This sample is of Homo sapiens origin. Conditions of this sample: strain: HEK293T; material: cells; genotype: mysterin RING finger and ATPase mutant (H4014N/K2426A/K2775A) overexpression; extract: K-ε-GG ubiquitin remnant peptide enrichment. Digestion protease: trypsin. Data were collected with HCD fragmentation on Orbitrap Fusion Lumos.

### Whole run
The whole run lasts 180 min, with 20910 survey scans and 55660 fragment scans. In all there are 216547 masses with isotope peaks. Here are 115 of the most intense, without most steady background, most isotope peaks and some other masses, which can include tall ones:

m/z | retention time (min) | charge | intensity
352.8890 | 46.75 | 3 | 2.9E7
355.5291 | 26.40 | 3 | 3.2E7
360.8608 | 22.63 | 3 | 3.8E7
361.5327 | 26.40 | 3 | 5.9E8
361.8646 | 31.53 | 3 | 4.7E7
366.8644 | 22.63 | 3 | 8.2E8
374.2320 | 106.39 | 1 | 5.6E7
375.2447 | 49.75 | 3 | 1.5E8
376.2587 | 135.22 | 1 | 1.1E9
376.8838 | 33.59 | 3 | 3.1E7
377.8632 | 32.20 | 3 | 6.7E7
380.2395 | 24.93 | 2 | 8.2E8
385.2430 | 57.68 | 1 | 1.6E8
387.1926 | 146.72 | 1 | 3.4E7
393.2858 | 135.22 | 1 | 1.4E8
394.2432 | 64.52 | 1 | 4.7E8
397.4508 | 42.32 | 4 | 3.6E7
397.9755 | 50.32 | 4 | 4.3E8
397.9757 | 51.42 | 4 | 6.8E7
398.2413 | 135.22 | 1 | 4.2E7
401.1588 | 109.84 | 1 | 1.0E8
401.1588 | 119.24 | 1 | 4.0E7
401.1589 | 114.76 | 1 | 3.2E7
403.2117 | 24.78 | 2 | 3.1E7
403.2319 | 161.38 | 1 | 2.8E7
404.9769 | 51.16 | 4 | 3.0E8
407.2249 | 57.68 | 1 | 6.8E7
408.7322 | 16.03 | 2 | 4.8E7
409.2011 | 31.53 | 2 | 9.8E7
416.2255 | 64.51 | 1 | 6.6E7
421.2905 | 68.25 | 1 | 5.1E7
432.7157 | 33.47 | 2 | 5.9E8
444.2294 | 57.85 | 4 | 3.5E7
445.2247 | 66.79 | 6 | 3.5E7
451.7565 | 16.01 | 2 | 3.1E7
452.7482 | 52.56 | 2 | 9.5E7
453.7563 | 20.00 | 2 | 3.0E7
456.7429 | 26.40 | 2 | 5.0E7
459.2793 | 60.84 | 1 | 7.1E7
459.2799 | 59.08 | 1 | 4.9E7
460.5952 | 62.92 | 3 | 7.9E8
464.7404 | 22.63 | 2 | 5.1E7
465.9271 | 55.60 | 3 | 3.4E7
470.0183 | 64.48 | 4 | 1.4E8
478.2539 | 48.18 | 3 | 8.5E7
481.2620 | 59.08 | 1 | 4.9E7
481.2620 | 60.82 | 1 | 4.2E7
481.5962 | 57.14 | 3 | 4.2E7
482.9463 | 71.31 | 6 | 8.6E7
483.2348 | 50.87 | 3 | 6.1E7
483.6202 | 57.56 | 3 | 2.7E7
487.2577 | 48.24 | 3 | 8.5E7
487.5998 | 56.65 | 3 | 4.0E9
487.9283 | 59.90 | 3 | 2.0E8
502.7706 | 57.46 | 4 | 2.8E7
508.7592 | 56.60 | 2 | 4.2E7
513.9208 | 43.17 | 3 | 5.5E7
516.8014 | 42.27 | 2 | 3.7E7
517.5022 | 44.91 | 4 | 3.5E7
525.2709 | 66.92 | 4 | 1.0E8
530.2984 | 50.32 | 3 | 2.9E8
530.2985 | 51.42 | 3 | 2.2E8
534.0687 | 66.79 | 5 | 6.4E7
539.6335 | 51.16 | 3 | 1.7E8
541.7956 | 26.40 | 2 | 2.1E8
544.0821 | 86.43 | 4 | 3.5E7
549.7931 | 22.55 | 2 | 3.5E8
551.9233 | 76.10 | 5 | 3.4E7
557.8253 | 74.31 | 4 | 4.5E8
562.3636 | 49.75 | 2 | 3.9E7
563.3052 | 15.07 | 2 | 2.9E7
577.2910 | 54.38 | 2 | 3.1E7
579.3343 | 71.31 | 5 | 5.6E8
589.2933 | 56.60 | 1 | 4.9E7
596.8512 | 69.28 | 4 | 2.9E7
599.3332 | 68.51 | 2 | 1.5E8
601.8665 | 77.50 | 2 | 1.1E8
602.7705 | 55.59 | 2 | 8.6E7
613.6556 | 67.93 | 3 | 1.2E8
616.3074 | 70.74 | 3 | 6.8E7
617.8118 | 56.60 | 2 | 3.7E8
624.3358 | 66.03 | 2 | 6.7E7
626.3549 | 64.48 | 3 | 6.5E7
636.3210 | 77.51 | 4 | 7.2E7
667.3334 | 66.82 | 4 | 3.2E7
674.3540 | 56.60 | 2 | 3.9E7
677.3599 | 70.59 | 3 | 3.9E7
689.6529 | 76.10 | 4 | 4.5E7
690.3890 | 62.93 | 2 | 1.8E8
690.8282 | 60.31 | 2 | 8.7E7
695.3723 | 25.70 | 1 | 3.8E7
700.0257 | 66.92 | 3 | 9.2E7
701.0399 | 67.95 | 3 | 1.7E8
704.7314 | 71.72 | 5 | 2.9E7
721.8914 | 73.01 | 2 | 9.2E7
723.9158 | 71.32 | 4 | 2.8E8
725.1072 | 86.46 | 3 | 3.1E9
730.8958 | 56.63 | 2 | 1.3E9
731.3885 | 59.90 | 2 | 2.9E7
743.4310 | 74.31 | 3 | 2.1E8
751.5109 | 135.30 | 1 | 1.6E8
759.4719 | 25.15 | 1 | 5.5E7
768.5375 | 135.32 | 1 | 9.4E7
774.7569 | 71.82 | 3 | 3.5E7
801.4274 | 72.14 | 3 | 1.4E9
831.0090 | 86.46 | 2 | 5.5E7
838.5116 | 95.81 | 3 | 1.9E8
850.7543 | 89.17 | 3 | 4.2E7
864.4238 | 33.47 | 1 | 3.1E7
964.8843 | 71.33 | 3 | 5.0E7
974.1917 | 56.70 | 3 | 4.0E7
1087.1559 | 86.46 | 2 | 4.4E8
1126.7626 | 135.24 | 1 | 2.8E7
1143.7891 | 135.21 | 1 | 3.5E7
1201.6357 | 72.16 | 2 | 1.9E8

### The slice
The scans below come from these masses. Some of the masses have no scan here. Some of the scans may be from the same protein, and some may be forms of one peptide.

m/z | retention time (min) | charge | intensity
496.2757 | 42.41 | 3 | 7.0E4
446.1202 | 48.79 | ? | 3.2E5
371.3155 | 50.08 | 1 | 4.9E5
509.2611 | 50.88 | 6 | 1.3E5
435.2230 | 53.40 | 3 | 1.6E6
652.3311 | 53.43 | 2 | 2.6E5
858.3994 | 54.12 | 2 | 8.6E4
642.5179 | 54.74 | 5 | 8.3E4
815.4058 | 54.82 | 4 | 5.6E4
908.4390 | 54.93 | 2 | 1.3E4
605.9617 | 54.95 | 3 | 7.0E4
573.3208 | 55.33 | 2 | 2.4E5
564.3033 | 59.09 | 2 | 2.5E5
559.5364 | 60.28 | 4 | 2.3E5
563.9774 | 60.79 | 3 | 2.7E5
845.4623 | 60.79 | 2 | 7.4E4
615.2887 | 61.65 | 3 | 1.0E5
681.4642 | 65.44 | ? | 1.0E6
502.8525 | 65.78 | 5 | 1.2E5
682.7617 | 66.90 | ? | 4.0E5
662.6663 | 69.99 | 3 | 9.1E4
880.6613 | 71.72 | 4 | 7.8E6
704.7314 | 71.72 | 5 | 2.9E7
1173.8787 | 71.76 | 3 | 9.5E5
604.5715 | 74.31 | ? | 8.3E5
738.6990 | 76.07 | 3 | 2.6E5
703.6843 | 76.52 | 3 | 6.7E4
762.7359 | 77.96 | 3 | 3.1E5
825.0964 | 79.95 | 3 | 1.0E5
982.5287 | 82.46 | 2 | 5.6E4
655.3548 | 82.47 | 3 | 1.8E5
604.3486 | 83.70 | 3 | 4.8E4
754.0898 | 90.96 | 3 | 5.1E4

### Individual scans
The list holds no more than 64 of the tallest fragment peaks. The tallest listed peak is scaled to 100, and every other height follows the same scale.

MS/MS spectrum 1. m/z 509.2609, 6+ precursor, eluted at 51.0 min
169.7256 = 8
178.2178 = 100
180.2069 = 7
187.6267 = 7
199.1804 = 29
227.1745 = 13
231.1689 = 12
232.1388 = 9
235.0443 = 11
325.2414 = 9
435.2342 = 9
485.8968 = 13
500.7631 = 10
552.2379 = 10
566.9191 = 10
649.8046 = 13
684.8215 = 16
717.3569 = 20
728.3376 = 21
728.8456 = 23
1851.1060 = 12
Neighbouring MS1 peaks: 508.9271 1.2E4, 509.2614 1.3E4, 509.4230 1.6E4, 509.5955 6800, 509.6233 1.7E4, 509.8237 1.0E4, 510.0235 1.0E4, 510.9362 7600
Best candidate: no peptide assigned

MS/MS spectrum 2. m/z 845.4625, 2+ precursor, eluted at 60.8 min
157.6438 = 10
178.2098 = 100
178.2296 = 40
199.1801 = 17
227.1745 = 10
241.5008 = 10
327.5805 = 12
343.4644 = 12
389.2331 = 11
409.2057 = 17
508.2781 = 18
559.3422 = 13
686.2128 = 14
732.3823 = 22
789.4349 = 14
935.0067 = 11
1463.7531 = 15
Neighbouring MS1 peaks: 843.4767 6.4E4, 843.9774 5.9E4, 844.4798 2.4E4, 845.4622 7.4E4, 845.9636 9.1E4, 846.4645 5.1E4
Best candidate: ILTGGADK[+114.0429]NVVVFDK
Match confidence: toss-up
Source protein: Pre-mRNA-processing factor 19 (PRPF19, Q9UMS4), if the peptide is right
Peak assignments:
199.1801 a2
227.1745 b2
409.2057 y3
508.2781 y4
732.3823 y13^2
1463.7531 y13

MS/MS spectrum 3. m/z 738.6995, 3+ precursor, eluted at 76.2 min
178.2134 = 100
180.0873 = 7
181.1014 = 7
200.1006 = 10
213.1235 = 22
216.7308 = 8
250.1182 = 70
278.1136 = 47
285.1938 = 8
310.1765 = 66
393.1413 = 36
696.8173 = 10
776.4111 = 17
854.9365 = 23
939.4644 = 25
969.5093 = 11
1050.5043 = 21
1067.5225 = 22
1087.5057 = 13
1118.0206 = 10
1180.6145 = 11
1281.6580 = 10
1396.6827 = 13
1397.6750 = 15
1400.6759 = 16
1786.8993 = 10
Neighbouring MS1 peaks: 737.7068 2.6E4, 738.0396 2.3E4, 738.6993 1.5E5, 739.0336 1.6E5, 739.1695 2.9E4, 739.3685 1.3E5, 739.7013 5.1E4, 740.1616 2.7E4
Best candidate: NYDIGAALDTIQYSK[+114.0429]HPPP
Match confidence: near certain
Source protein: Sequestosome-1 (SQSTM1, Q13501)
Peak assignments:
213.1235 y2
250.1182 a2
278.1136 b2
310.1765 y3
393.1413 b3
776.4111 y6
854.9365 y15^2
939.4644 y7
1067.5225 y8
1180.6145 y9
1281.6580 y10
1396.6827 y11
1397.6750 y11+i

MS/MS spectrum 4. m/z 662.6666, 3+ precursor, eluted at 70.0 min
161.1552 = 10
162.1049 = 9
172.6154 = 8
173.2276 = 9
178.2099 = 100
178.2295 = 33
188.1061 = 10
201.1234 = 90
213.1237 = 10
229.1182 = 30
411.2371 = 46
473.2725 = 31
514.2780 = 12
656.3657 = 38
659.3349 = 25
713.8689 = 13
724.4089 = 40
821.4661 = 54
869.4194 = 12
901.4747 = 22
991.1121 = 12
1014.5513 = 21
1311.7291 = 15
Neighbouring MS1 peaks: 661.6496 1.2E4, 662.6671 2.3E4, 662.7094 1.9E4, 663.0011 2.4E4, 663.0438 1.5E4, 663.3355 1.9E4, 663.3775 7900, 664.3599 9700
Best candidate: DIEAMDPSILK[+114.0429]GEPATGK
Match confidence: very likely
Source protein: Vesicle-fusing ATPase (NSF, P46459)
Peak assignments:
201.1234 a2
229.1182 b2
473.2725 y5
656.3657 y12^2
659.3349 y7
901.4747 y8
1014.5513 y9
1311.7291 y12

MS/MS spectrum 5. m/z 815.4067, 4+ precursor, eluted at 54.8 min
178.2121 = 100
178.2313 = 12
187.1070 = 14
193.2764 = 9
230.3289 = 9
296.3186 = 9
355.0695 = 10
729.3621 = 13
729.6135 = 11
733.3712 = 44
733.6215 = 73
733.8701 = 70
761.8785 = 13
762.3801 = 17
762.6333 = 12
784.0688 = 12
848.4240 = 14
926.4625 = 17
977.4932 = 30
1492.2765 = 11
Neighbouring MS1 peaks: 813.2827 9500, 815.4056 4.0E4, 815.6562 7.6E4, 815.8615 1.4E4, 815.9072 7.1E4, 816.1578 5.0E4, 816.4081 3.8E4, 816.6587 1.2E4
Best candidate: unassigned

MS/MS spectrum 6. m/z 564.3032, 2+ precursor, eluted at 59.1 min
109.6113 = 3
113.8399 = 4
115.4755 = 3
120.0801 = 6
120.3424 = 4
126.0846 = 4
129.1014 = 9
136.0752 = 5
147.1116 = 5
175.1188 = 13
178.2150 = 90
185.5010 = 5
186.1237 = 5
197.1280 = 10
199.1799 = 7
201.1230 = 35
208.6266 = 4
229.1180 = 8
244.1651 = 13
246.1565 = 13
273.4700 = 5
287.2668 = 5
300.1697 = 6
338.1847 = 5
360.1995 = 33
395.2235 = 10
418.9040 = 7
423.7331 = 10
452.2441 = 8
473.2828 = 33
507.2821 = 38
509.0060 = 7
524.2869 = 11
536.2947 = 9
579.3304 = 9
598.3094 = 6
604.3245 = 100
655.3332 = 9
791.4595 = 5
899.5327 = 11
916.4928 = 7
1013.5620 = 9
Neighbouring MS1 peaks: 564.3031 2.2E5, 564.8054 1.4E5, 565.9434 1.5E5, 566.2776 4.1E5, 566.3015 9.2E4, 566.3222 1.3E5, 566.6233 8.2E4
Best candidate: [-17.0265]-QIGK[+114.0429]MLNAR
Match confidence: near certain
Source protein: Vesicle-fusing ATPase (NSF, P46459)
Peak assignments:
175.1188 y1
197.1280 a2
246.1565 y2
300.1697 int. GK[+114.0429]
360.1995 y3
423.7331 y6^2
452.2441 y7^2
473.2828 y4
524.2869 b4
604.3245 y5
655.3332 b5

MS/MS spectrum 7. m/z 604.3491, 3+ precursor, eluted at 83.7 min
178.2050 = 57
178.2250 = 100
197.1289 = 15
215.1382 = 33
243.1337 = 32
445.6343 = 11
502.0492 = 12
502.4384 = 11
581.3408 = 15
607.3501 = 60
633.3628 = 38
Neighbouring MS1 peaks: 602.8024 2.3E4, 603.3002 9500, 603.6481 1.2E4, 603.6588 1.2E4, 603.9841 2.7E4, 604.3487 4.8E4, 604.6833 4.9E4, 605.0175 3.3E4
Best candidate: EIIELPLK[+114.0429]QPELFK
Match confidence: toss-up
Source protein: ATPase family gene 2 protein homolog A (AFG2A, Q8NB90), if the peptide is right
Peak assignments:
215.1382 a2
243.1337 b2
581.3408 b9-NH3^2
607.3501 y9^2
633.3628 y5

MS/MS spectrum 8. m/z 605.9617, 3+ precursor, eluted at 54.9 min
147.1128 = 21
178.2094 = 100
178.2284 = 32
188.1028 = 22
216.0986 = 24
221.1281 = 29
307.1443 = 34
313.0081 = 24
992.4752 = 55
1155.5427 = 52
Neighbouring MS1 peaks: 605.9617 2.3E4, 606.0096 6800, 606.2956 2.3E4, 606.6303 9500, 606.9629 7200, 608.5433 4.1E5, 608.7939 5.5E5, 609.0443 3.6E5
Best candidate: NTFQGIYSDQK[+114.0429]IC[+57.0215]K
Match confidence: very likely
Source protein: Ubiquitin carboxyl-terminal hydrolase 24 (USP24, Q9UPU5)
Peak assignments:
147.1128 y1
188.1028 a2
216.0986 b2
307.1443 y2
992.4752 y7
1155.5427 y8

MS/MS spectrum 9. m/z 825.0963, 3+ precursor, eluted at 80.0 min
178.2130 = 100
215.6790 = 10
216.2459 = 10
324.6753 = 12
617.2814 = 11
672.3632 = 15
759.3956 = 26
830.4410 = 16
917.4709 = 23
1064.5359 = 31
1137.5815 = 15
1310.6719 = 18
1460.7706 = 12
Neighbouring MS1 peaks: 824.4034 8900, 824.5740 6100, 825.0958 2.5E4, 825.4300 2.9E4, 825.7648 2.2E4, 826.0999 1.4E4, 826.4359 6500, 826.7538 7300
Best candidate: VTSVVFHPSQDLVFSASPDATIR
Match confidence: very likely
Source protein: Pre-mRNA-processing factor 19 (PRPF19, Q9UMS4)
Peak assignments:
672.3632 y6
759.3956 y7
830.4410 y8
917.4709 y9
1064.5359 y10
1310.6719 b12

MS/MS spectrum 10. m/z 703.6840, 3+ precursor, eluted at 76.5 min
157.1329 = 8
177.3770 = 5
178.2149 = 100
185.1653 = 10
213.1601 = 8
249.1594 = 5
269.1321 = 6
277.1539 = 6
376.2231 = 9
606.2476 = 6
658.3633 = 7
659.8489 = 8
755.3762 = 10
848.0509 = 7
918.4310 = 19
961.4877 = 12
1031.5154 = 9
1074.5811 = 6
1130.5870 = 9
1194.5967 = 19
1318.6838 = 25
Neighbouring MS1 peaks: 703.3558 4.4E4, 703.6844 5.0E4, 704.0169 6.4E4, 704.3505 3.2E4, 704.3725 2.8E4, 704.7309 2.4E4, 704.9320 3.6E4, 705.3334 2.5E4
Best candidate: IAEESNFPFIK[+114.0429]IC[+57.0215]SPDK
Match confidence: very likely
Could also be: IAEESNFPFIKIC[+57.0215]SPDK[+114.0429] [long shot]
The peaks do not settle the modification site.
Source protein: Vesicle-fusing ATPase (NSF, P46459)
Peak assignments for the first candidate:
157.1329 a2
606.2476 y5
659.8489 y10^2
961.4877 y7
1074.5811 y8
1318.6838 y10

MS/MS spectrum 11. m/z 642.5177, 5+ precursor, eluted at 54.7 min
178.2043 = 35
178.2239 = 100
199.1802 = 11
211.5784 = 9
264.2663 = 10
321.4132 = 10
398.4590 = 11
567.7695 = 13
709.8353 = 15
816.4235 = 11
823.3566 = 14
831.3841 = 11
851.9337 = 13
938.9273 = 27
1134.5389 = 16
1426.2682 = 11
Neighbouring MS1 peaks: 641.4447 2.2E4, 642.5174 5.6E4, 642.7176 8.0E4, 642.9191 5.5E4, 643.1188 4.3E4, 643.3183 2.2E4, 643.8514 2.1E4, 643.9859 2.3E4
Best candidate: IILNSHSPAGSAAISQQDFHPK[+114.0429]C[+57.0215]STANSR
Match confidence: toss-up
Source protein: Ubiquitin carboxyl-terminal hydrolase 24 (USP24, Q9UPU5), if the peptide is right
Peak assignments:
199.1802 a2
567.7695 y9^2
709.8353 y11^2
831.3841 y13^2
938.9273 y15^2
1134.5389 y9

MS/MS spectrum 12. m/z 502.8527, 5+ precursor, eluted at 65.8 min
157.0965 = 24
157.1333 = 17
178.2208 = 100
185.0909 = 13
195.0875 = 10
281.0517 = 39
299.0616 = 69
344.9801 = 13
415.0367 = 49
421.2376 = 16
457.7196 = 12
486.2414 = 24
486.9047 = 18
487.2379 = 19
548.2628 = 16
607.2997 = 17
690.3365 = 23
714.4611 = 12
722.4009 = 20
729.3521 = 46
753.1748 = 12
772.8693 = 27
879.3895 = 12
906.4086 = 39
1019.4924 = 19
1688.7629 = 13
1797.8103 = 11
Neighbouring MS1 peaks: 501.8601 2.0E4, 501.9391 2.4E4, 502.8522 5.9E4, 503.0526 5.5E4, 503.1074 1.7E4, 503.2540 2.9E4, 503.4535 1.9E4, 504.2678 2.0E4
Best candidate: GHTK[+114.0429]LAFPSPFGHLSEGFSHSR
Match confidence: very likely
Source protein: Sequestosome-1 (SQSTM1, Q13501)
Peak assignments:
195.0875 b2
486.2414 y4
607.2997 y11^2
690.3365 y6
722.4009 b6
729.3521 y13^2
772.8693 y14^2
906.4086 y8
1019.4924 y9

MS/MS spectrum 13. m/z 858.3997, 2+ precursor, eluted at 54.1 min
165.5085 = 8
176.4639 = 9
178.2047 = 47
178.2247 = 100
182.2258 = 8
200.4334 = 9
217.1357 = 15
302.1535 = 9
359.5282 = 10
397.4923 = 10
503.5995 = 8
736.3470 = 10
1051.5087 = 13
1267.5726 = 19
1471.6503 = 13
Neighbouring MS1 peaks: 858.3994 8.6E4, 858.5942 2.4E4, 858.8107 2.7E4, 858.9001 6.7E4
Best candidate: MIGFSETAK[+114.0429]C[+57.0215]QAMK
Match confidence: likely
Could also be: MIGFSETAKC[+57.0215]QAMK[+114.0429] [long shot]
The peaks do not settle the modification site.
Source protein: Vesicle-fusing ATPase (NSF, P46459)
Peak assignments for the first candidate:
217.1357 a2
302.1535 b3
736.3470 y12^2
1051.5087 y8
1267.5726 y10
1471.6503 y12

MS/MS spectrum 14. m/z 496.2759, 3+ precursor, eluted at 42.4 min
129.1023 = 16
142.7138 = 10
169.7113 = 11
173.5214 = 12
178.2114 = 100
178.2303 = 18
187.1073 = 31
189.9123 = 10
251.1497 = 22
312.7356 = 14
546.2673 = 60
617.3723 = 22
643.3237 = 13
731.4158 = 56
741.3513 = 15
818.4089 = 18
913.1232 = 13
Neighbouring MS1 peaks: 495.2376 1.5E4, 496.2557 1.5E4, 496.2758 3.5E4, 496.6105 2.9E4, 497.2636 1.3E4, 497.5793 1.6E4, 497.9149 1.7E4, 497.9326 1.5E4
Best candidate: RPYEPINSIK[+114.0429]R
Match confidence: very likely
Source protein: General transcription factor 3C polypeptide 2 (GTF3C2, Q8WUA4)
Peak assignments:
546.2673 b4
617.3723 y4
643.3237 b5
731.4158 y5

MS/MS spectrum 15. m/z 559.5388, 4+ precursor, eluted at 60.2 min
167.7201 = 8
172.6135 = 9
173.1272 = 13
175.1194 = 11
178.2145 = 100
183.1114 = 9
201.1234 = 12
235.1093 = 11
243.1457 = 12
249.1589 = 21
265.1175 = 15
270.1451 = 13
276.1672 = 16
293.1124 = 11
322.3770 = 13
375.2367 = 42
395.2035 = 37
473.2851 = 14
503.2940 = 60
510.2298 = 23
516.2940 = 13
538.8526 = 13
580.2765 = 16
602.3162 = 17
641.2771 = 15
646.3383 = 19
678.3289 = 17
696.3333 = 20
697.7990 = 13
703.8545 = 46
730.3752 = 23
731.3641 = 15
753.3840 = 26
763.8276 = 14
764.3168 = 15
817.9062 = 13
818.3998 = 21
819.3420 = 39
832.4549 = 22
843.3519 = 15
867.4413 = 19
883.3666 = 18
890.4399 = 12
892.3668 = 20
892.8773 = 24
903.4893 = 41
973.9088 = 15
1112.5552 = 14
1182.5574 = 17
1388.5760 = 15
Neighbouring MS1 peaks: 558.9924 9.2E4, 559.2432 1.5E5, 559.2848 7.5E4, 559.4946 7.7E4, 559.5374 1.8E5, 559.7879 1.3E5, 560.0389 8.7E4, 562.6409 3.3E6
Best candidate: ASTK[+114.0429]VEVDMEKAESLQVTR
Match confidence: near certain
Source protein: Vesicle-fusing ATPase (NSF, P46459)
Peak assignments:
175.1194 y1
243.1457 y4-H2O^2
276.1672 y2
375.2367 y3
503.2940 y4
516.2940 y9^2
646.3383 y11^2
703.8545 y12^2
730.3752 b6
753.3840 y13^2
817.9062 y14^2
832.4549 y7
867.4413 y15^2
903.4893 y8

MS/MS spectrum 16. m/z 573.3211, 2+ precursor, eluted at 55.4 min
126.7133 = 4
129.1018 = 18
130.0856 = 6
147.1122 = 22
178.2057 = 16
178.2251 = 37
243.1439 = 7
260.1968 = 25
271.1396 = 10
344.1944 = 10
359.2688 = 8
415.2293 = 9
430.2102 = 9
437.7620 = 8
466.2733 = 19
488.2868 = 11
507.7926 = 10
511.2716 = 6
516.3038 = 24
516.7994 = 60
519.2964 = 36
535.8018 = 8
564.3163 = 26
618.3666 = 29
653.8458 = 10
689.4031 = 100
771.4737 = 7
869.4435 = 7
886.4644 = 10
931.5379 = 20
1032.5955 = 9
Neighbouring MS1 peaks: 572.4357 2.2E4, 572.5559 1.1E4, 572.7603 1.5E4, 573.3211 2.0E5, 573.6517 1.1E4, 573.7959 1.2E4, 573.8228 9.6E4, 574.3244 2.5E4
Best candidate: [+42.0106]-ATK[+114.0429]AVC[+57.0215]VLK
Match confidence: near certain
Source protein: Superoxide dismutase [Cu-Zn] (SOD1, P00441)
Peak assignments:
129.1018 y1-H2O
130.0856 y1-NH3
147.1122 y1
260.1968 y2
344.1944 int. TK[+114.0429]
359.2688 y3
415.2293 int. TK[+114.0429]A
430.2102 int. AVC[+57.0215]V
466.2733 y7^2
507.7926 y8-H2O^2
516.7994 y8^2
519.2964 y4
564.3163 prec-H2O^2
618.3666 y5
689.4031 y6
931.5379 y7
1032.5955 y8

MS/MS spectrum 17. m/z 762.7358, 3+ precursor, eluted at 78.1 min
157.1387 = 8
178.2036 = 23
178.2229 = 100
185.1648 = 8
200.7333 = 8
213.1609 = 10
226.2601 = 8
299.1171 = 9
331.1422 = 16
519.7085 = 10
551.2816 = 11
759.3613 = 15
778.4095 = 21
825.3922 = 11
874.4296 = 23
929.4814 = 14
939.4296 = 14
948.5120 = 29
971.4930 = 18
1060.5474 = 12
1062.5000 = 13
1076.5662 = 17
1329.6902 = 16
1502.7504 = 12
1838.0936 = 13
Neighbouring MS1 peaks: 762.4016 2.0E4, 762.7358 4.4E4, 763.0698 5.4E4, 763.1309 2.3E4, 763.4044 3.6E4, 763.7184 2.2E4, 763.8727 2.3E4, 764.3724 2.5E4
Best candidate: AVC[+57.0215]VLK[+114.0429]GDGPVQGIINFEQK
Match confidence: very likely
Source protein: Superoxide dismutase [Cu-Zn] (SOD1, P00441)
Peak assignments:
331.1422 b3
551.2816 y4
778.4095 y6
948.5120 y8
1076.5662 y9
1329.6902 y12

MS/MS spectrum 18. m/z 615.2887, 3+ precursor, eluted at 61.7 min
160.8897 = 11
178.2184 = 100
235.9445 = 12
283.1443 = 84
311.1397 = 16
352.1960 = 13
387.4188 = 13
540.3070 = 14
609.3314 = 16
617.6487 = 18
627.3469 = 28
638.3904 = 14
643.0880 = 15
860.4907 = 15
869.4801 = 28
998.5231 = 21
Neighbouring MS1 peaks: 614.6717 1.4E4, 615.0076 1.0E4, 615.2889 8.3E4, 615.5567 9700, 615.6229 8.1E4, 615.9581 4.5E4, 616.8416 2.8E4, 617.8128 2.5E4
Best candidate: FYEDYQEK[+114.0429]SGLHTL
Match confidence: very likely
Source protein: ATPase family gene 2 protein homolog A (AFG2A, Q8NB90)
Peak assignments:
283.1443 a2
311.1397 b2
352.1960 y3-H2O
540.3070 y5
609.3314 y6-H2O
627.3469 y6
869.4801 y7
998.5231 y8

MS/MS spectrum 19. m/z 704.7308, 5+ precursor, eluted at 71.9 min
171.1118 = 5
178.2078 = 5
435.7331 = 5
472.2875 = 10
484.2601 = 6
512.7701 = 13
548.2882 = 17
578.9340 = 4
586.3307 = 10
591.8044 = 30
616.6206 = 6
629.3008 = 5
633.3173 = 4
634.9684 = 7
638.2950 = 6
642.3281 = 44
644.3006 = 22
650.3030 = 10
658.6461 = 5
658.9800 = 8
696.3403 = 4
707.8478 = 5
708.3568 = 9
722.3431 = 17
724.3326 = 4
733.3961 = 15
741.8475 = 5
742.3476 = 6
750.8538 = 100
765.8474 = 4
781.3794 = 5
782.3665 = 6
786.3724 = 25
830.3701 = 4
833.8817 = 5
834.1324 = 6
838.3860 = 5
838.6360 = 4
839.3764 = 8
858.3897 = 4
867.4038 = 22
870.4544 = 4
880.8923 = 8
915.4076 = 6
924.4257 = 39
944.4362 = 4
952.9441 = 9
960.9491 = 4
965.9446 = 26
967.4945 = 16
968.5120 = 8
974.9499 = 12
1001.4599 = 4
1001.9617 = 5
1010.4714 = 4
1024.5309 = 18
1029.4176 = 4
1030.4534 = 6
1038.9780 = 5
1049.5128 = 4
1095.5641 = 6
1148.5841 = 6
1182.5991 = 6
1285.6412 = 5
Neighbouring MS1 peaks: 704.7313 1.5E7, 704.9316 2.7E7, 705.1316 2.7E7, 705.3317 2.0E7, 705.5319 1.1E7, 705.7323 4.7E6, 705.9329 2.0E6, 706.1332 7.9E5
Best candidate: GLTEGLHGFHVHEFGDNTAGC[+57.0215]TSAGPHFNPLSR
Match confidence: near certain
Source protein: Superoxide dismutase [Cu-Zn] (SOD1, P00441)
Peak assignments:
171.1118 b2
435.7331 y7^2
472.2875 y4
484.2601 y8^2
512.7701 y9^2
548.2882 y10^2
586.3307 y5
591.8044 y11^2
616.6206 b17^3
633.3173 y12-H2O^2
642.3281 y12^2
650.3030 b18^3
707.8478 b13^2
722.3431 y13^2
733.3961 y6
741.8475 y14-H2O^2
742.3476 y14-NH3^2
750.8538 y14^2
781.3794 b14^2
786.3724 y15^2
867.4038 b16^2
870.4544 y7
924.4257 b17^2
965.9446 b18-H2O^2
974.9499 b18^2
1001.4599 b19-H2O^2
1001.9617 b19-NH3^2
1010.4714 b19^2
1024.5309 y9
1038.9780 b20^2
1049.5128 b10
1095.5641 y10
1148.5841 b11
1182.5991 y11
1285.6412 b12

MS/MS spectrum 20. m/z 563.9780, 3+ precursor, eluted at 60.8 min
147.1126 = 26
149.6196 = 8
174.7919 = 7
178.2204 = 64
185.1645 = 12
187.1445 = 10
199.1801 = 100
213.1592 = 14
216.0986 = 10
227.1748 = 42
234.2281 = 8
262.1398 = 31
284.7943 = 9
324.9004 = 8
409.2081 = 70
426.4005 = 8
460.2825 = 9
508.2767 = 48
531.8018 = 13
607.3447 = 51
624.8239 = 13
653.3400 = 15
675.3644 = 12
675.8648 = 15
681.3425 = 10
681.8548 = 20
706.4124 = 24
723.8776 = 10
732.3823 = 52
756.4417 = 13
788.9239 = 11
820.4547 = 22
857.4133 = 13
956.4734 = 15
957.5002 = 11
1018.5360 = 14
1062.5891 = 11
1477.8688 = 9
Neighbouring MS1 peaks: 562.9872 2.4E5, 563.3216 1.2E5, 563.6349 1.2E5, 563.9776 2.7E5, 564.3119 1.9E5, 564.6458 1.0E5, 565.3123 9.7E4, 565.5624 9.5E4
Best candidate: ILTGGADK[+114.0429]NVVVFDK
Match confidence: near certain
Source protein: Pre-mRNA-processing factor 19 (PRPF19, Q9UMS4)
Peak assignments:
147.1126 y1
199.1801 a2
216.0986 int. TGG
227.1748 b2
262.1398 y2
409.2081 y3
508.2767 y4
531.8018 y8^2
607.3447 y5
653.3400 y11^2
681.8548 y12^2
706.4124 y6
732.3823 y13^2
788.9239 y14^2
820.4547 y7
1062.5891 y8

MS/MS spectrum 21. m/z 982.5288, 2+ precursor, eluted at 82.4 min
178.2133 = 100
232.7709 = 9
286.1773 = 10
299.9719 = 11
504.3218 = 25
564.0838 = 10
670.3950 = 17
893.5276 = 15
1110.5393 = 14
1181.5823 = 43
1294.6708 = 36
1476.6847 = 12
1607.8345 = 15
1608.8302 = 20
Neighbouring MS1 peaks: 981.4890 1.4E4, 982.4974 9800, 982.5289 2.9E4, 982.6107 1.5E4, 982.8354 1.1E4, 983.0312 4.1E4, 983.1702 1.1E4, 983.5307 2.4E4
Best candidate: TALAAK[+114.0429]IAEESNFPFIK
Match confidence: very likely
Source protein: Vesicle-fusing ATPase (NSF, P46459)
Peak assignments:
286.1773 b3
504.3218 y4
670.3950 b6
1110.5393 y9
1181.5823 y10
1294.6708 y11
1607.8345 y13
1608.8302 y13+i

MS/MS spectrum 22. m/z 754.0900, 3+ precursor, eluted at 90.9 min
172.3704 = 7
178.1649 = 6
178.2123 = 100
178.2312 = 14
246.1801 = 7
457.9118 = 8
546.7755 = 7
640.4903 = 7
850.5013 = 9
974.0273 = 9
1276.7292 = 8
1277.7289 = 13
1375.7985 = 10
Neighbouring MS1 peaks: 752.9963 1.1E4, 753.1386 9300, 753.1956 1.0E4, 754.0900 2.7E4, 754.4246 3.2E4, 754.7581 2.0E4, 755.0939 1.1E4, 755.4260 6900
Best candidate: LSLTDNQIVSK[+114.0429]EFQALIVK
Match confidence: toss-up
Source protein: Lysine-specific demethylase 3A (KDM3A, Q9Y4C1), if the peptide is right
Peak assignments:
246.1801 y2
974.0273 y16^2
1276.7292 y10
1375.7985 y11

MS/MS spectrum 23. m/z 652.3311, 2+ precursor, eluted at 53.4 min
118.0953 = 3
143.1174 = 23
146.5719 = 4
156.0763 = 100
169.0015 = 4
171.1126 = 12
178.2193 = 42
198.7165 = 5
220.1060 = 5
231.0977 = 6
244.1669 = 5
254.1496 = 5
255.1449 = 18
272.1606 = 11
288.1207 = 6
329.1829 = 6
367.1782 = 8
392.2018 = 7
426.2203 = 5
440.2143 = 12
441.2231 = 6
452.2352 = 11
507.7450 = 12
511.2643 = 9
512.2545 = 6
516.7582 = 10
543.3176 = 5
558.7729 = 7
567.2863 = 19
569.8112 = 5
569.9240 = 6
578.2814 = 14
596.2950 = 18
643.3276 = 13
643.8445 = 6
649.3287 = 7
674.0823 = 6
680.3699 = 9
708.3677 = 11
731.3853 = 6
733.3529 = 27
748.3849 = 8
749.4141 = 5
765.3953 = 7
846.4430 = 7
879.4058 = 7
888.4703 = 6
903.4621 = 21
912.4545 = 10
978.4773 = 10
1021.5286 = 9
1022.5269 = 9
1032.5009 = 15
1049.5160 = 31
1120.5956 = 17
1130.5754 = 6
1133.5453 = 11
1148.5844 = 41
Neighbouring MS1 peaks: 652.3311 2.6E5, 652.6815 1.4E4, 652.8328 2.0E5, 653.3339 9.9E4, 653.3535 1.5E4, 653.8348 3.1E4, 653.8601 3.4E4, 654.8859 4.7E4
Compared with scan 19, the neutral mass is about 2215.97 Da lighter. The peaks in common include scan 19's b2, b10 and b11.
Best candidate: GLTEGLHGFHVH
Match confidence: near certain
Source protein: Superoxide dismutase [Cu-Zn] (SOD1, P00441)
Peak assignments:
143.1174 a2
156.0763 y1
171.1126 b2
231.0977 int. TE
244.1669 a3
254.1496 b3-H2O
255.1449 y2
272.1606 b3
288.1207 int. TEG
367.1782 y6^2
392.2018 y3
440.2143 b5-H2O
441.2231 int. GFHV
452.2352 y8^2
507.7450 y9-H2O^2
516.7582 y9^2
567.2863 y10^2
596.2950 y5
643.3276 prec-H2O^2
680.3699 a7
708.3677 b7
733.3529 y6
765.3953 b8
846.4430 y7
903.4621 y8
912.4545 b9
1032.5009 y9
1049.5160 b10
1120.5956 a11
1130.5754 b11-H2O
1133.5453 y10
1148.5844 b11

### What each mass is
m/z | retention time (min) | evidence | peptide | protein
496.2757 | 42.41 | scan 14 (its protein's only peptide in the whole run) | RPYEPINSIK[+114.0429]R | GTF3C2 (rests on one peptide)
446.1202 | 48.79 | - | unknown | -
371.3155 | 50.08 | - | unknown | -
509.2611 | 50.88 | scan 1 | unknown | -
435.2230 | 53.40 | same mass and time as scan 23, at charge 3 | GLTEGLHGFHVH | SOD1
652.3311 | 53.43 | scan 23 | GLTEGLHGFHVH | SOD1
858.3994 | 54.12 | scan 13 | MIGFSETAK[+114.0429]C[+57.0215]QAMK (site uncertain) | NSF
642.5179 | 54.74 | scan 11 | IILNSHSPAGSAAISQQDFHPK[+114.0429]C[+57.0215]STANSR (uncertain) | USP24, if the peptide is right
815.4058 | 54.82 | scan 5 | unknown | -
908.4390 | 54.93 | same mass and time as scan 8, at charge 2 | NTFQGIYSDQK[+114.0429]IC[+57.0215]K | USP24
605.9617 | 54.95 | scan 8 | NTFQGIYSDQK[+114.0429]IC[+57.0215]K | USP24
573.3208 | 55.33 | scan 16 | [+42.0106]-ATK[+114.0429]AVC[+57.0215]VLK | SOD1
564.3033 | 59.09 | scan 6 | [-17.0265]-QIGK[+114.0429]MLNAR | NSF
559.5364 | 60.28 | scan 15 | ASTK[+114.0429]VEVDMEKAESLQVTR | NSF
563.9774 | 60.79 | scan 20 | ILTGGADK[+114.0429]NVVVFDK | PRPF19
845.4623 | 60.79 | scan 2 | ILTGGADK[+114.0429]NVVVFDK (uncertain) | PRPF19, if the peptide is right
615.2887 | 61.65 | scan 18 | FYEDYQEK[+114.0429]SGLHTL | AFG2A
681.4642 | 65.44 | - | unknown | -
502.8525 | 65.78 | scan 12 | GHTK[+114.0429]LAFPSPFGHLSEGFSHSR | SQSTM1
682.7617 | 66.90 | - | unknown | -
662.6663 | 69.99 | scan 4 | DIEAMDPSILK[+114.0429]GEPATGK | NSF
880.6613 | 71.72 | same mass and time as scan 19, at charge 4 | GLTEGLHGFHVHEFGDNTAGC[+57.0215]TSAGPHFNPLSR | SOD1
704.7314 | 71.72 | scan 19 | GLTEGLHGFHVHEFGDNTAGC[+57.0215]TSAGPHFNPLSR | SOD1
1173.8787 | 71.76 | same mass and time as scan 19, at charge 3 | GLTEGLHGFHVHEFGDNTAGC[+57.0215]TSAGPHFNPLSR | SOD1
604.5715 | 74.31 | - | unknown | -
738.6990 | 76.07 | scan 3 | NYDIGAALDTIQYSK[+114.0429]HPPP | SQSTM1
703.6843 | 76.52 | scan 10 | IAEESNFPFIK[+114.0429]IC[+57.0215]SPDK (site uncertain) | NSF
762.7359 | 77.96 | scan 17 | AVC[+57.0215]VLK[+114.0429]GDGPVQGIINFEQK | SOD1
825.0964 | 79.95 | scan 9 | VTSVVFHPSQDLVFSASPDATIR | PRPF19
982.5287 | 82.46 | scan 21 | TALAAK[+114.0429]IAEESNFPFIK | NSF
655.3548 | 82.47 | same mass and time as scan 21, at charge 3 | TALAAK[+114.0429]IAEESNFPFIK | NSF
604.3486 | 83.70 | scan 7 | EIIELPLK[+114.0429]QPELFK (uncertain) | AFG2A, if the peptide is right
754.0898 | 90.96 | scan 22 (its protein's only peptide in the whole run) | LSLTDNQIVSK[+114.0429]EFQALIVK (uncertain) | KDM3A, if the peptide is right (rests on one peptide)

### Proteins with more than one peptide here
- Scans 3 and 12: 2 peptides of Sequestosome-1 (SQSTM1, Q13501). These scans cover residues 162-183 and 421-439 of its 440 residues.
- Scans 4, 6, 10, 13, 15 and 21: 6 peptides of Vesicle-fusing ATPase (NSF, P46459). These scans cover residues 151-168, 272-280, 459-477 and 550-586 of its 744 residues.
- Scans 9 and 20: 2 peptides of Pre-mRNA-processing factor 19 (PRPF19, Q9UMS4). These scans cover residues 237-251 and 267-289 of its 504 residues. Scan 2 may belong here too.
- Scans 16, 17, 19 and 23: 4 peptides of Superoxide dismutase [Cu-Zn] (SOD1, P00441). These scans cover residues 2-24 and 38-70 of its 154 residues.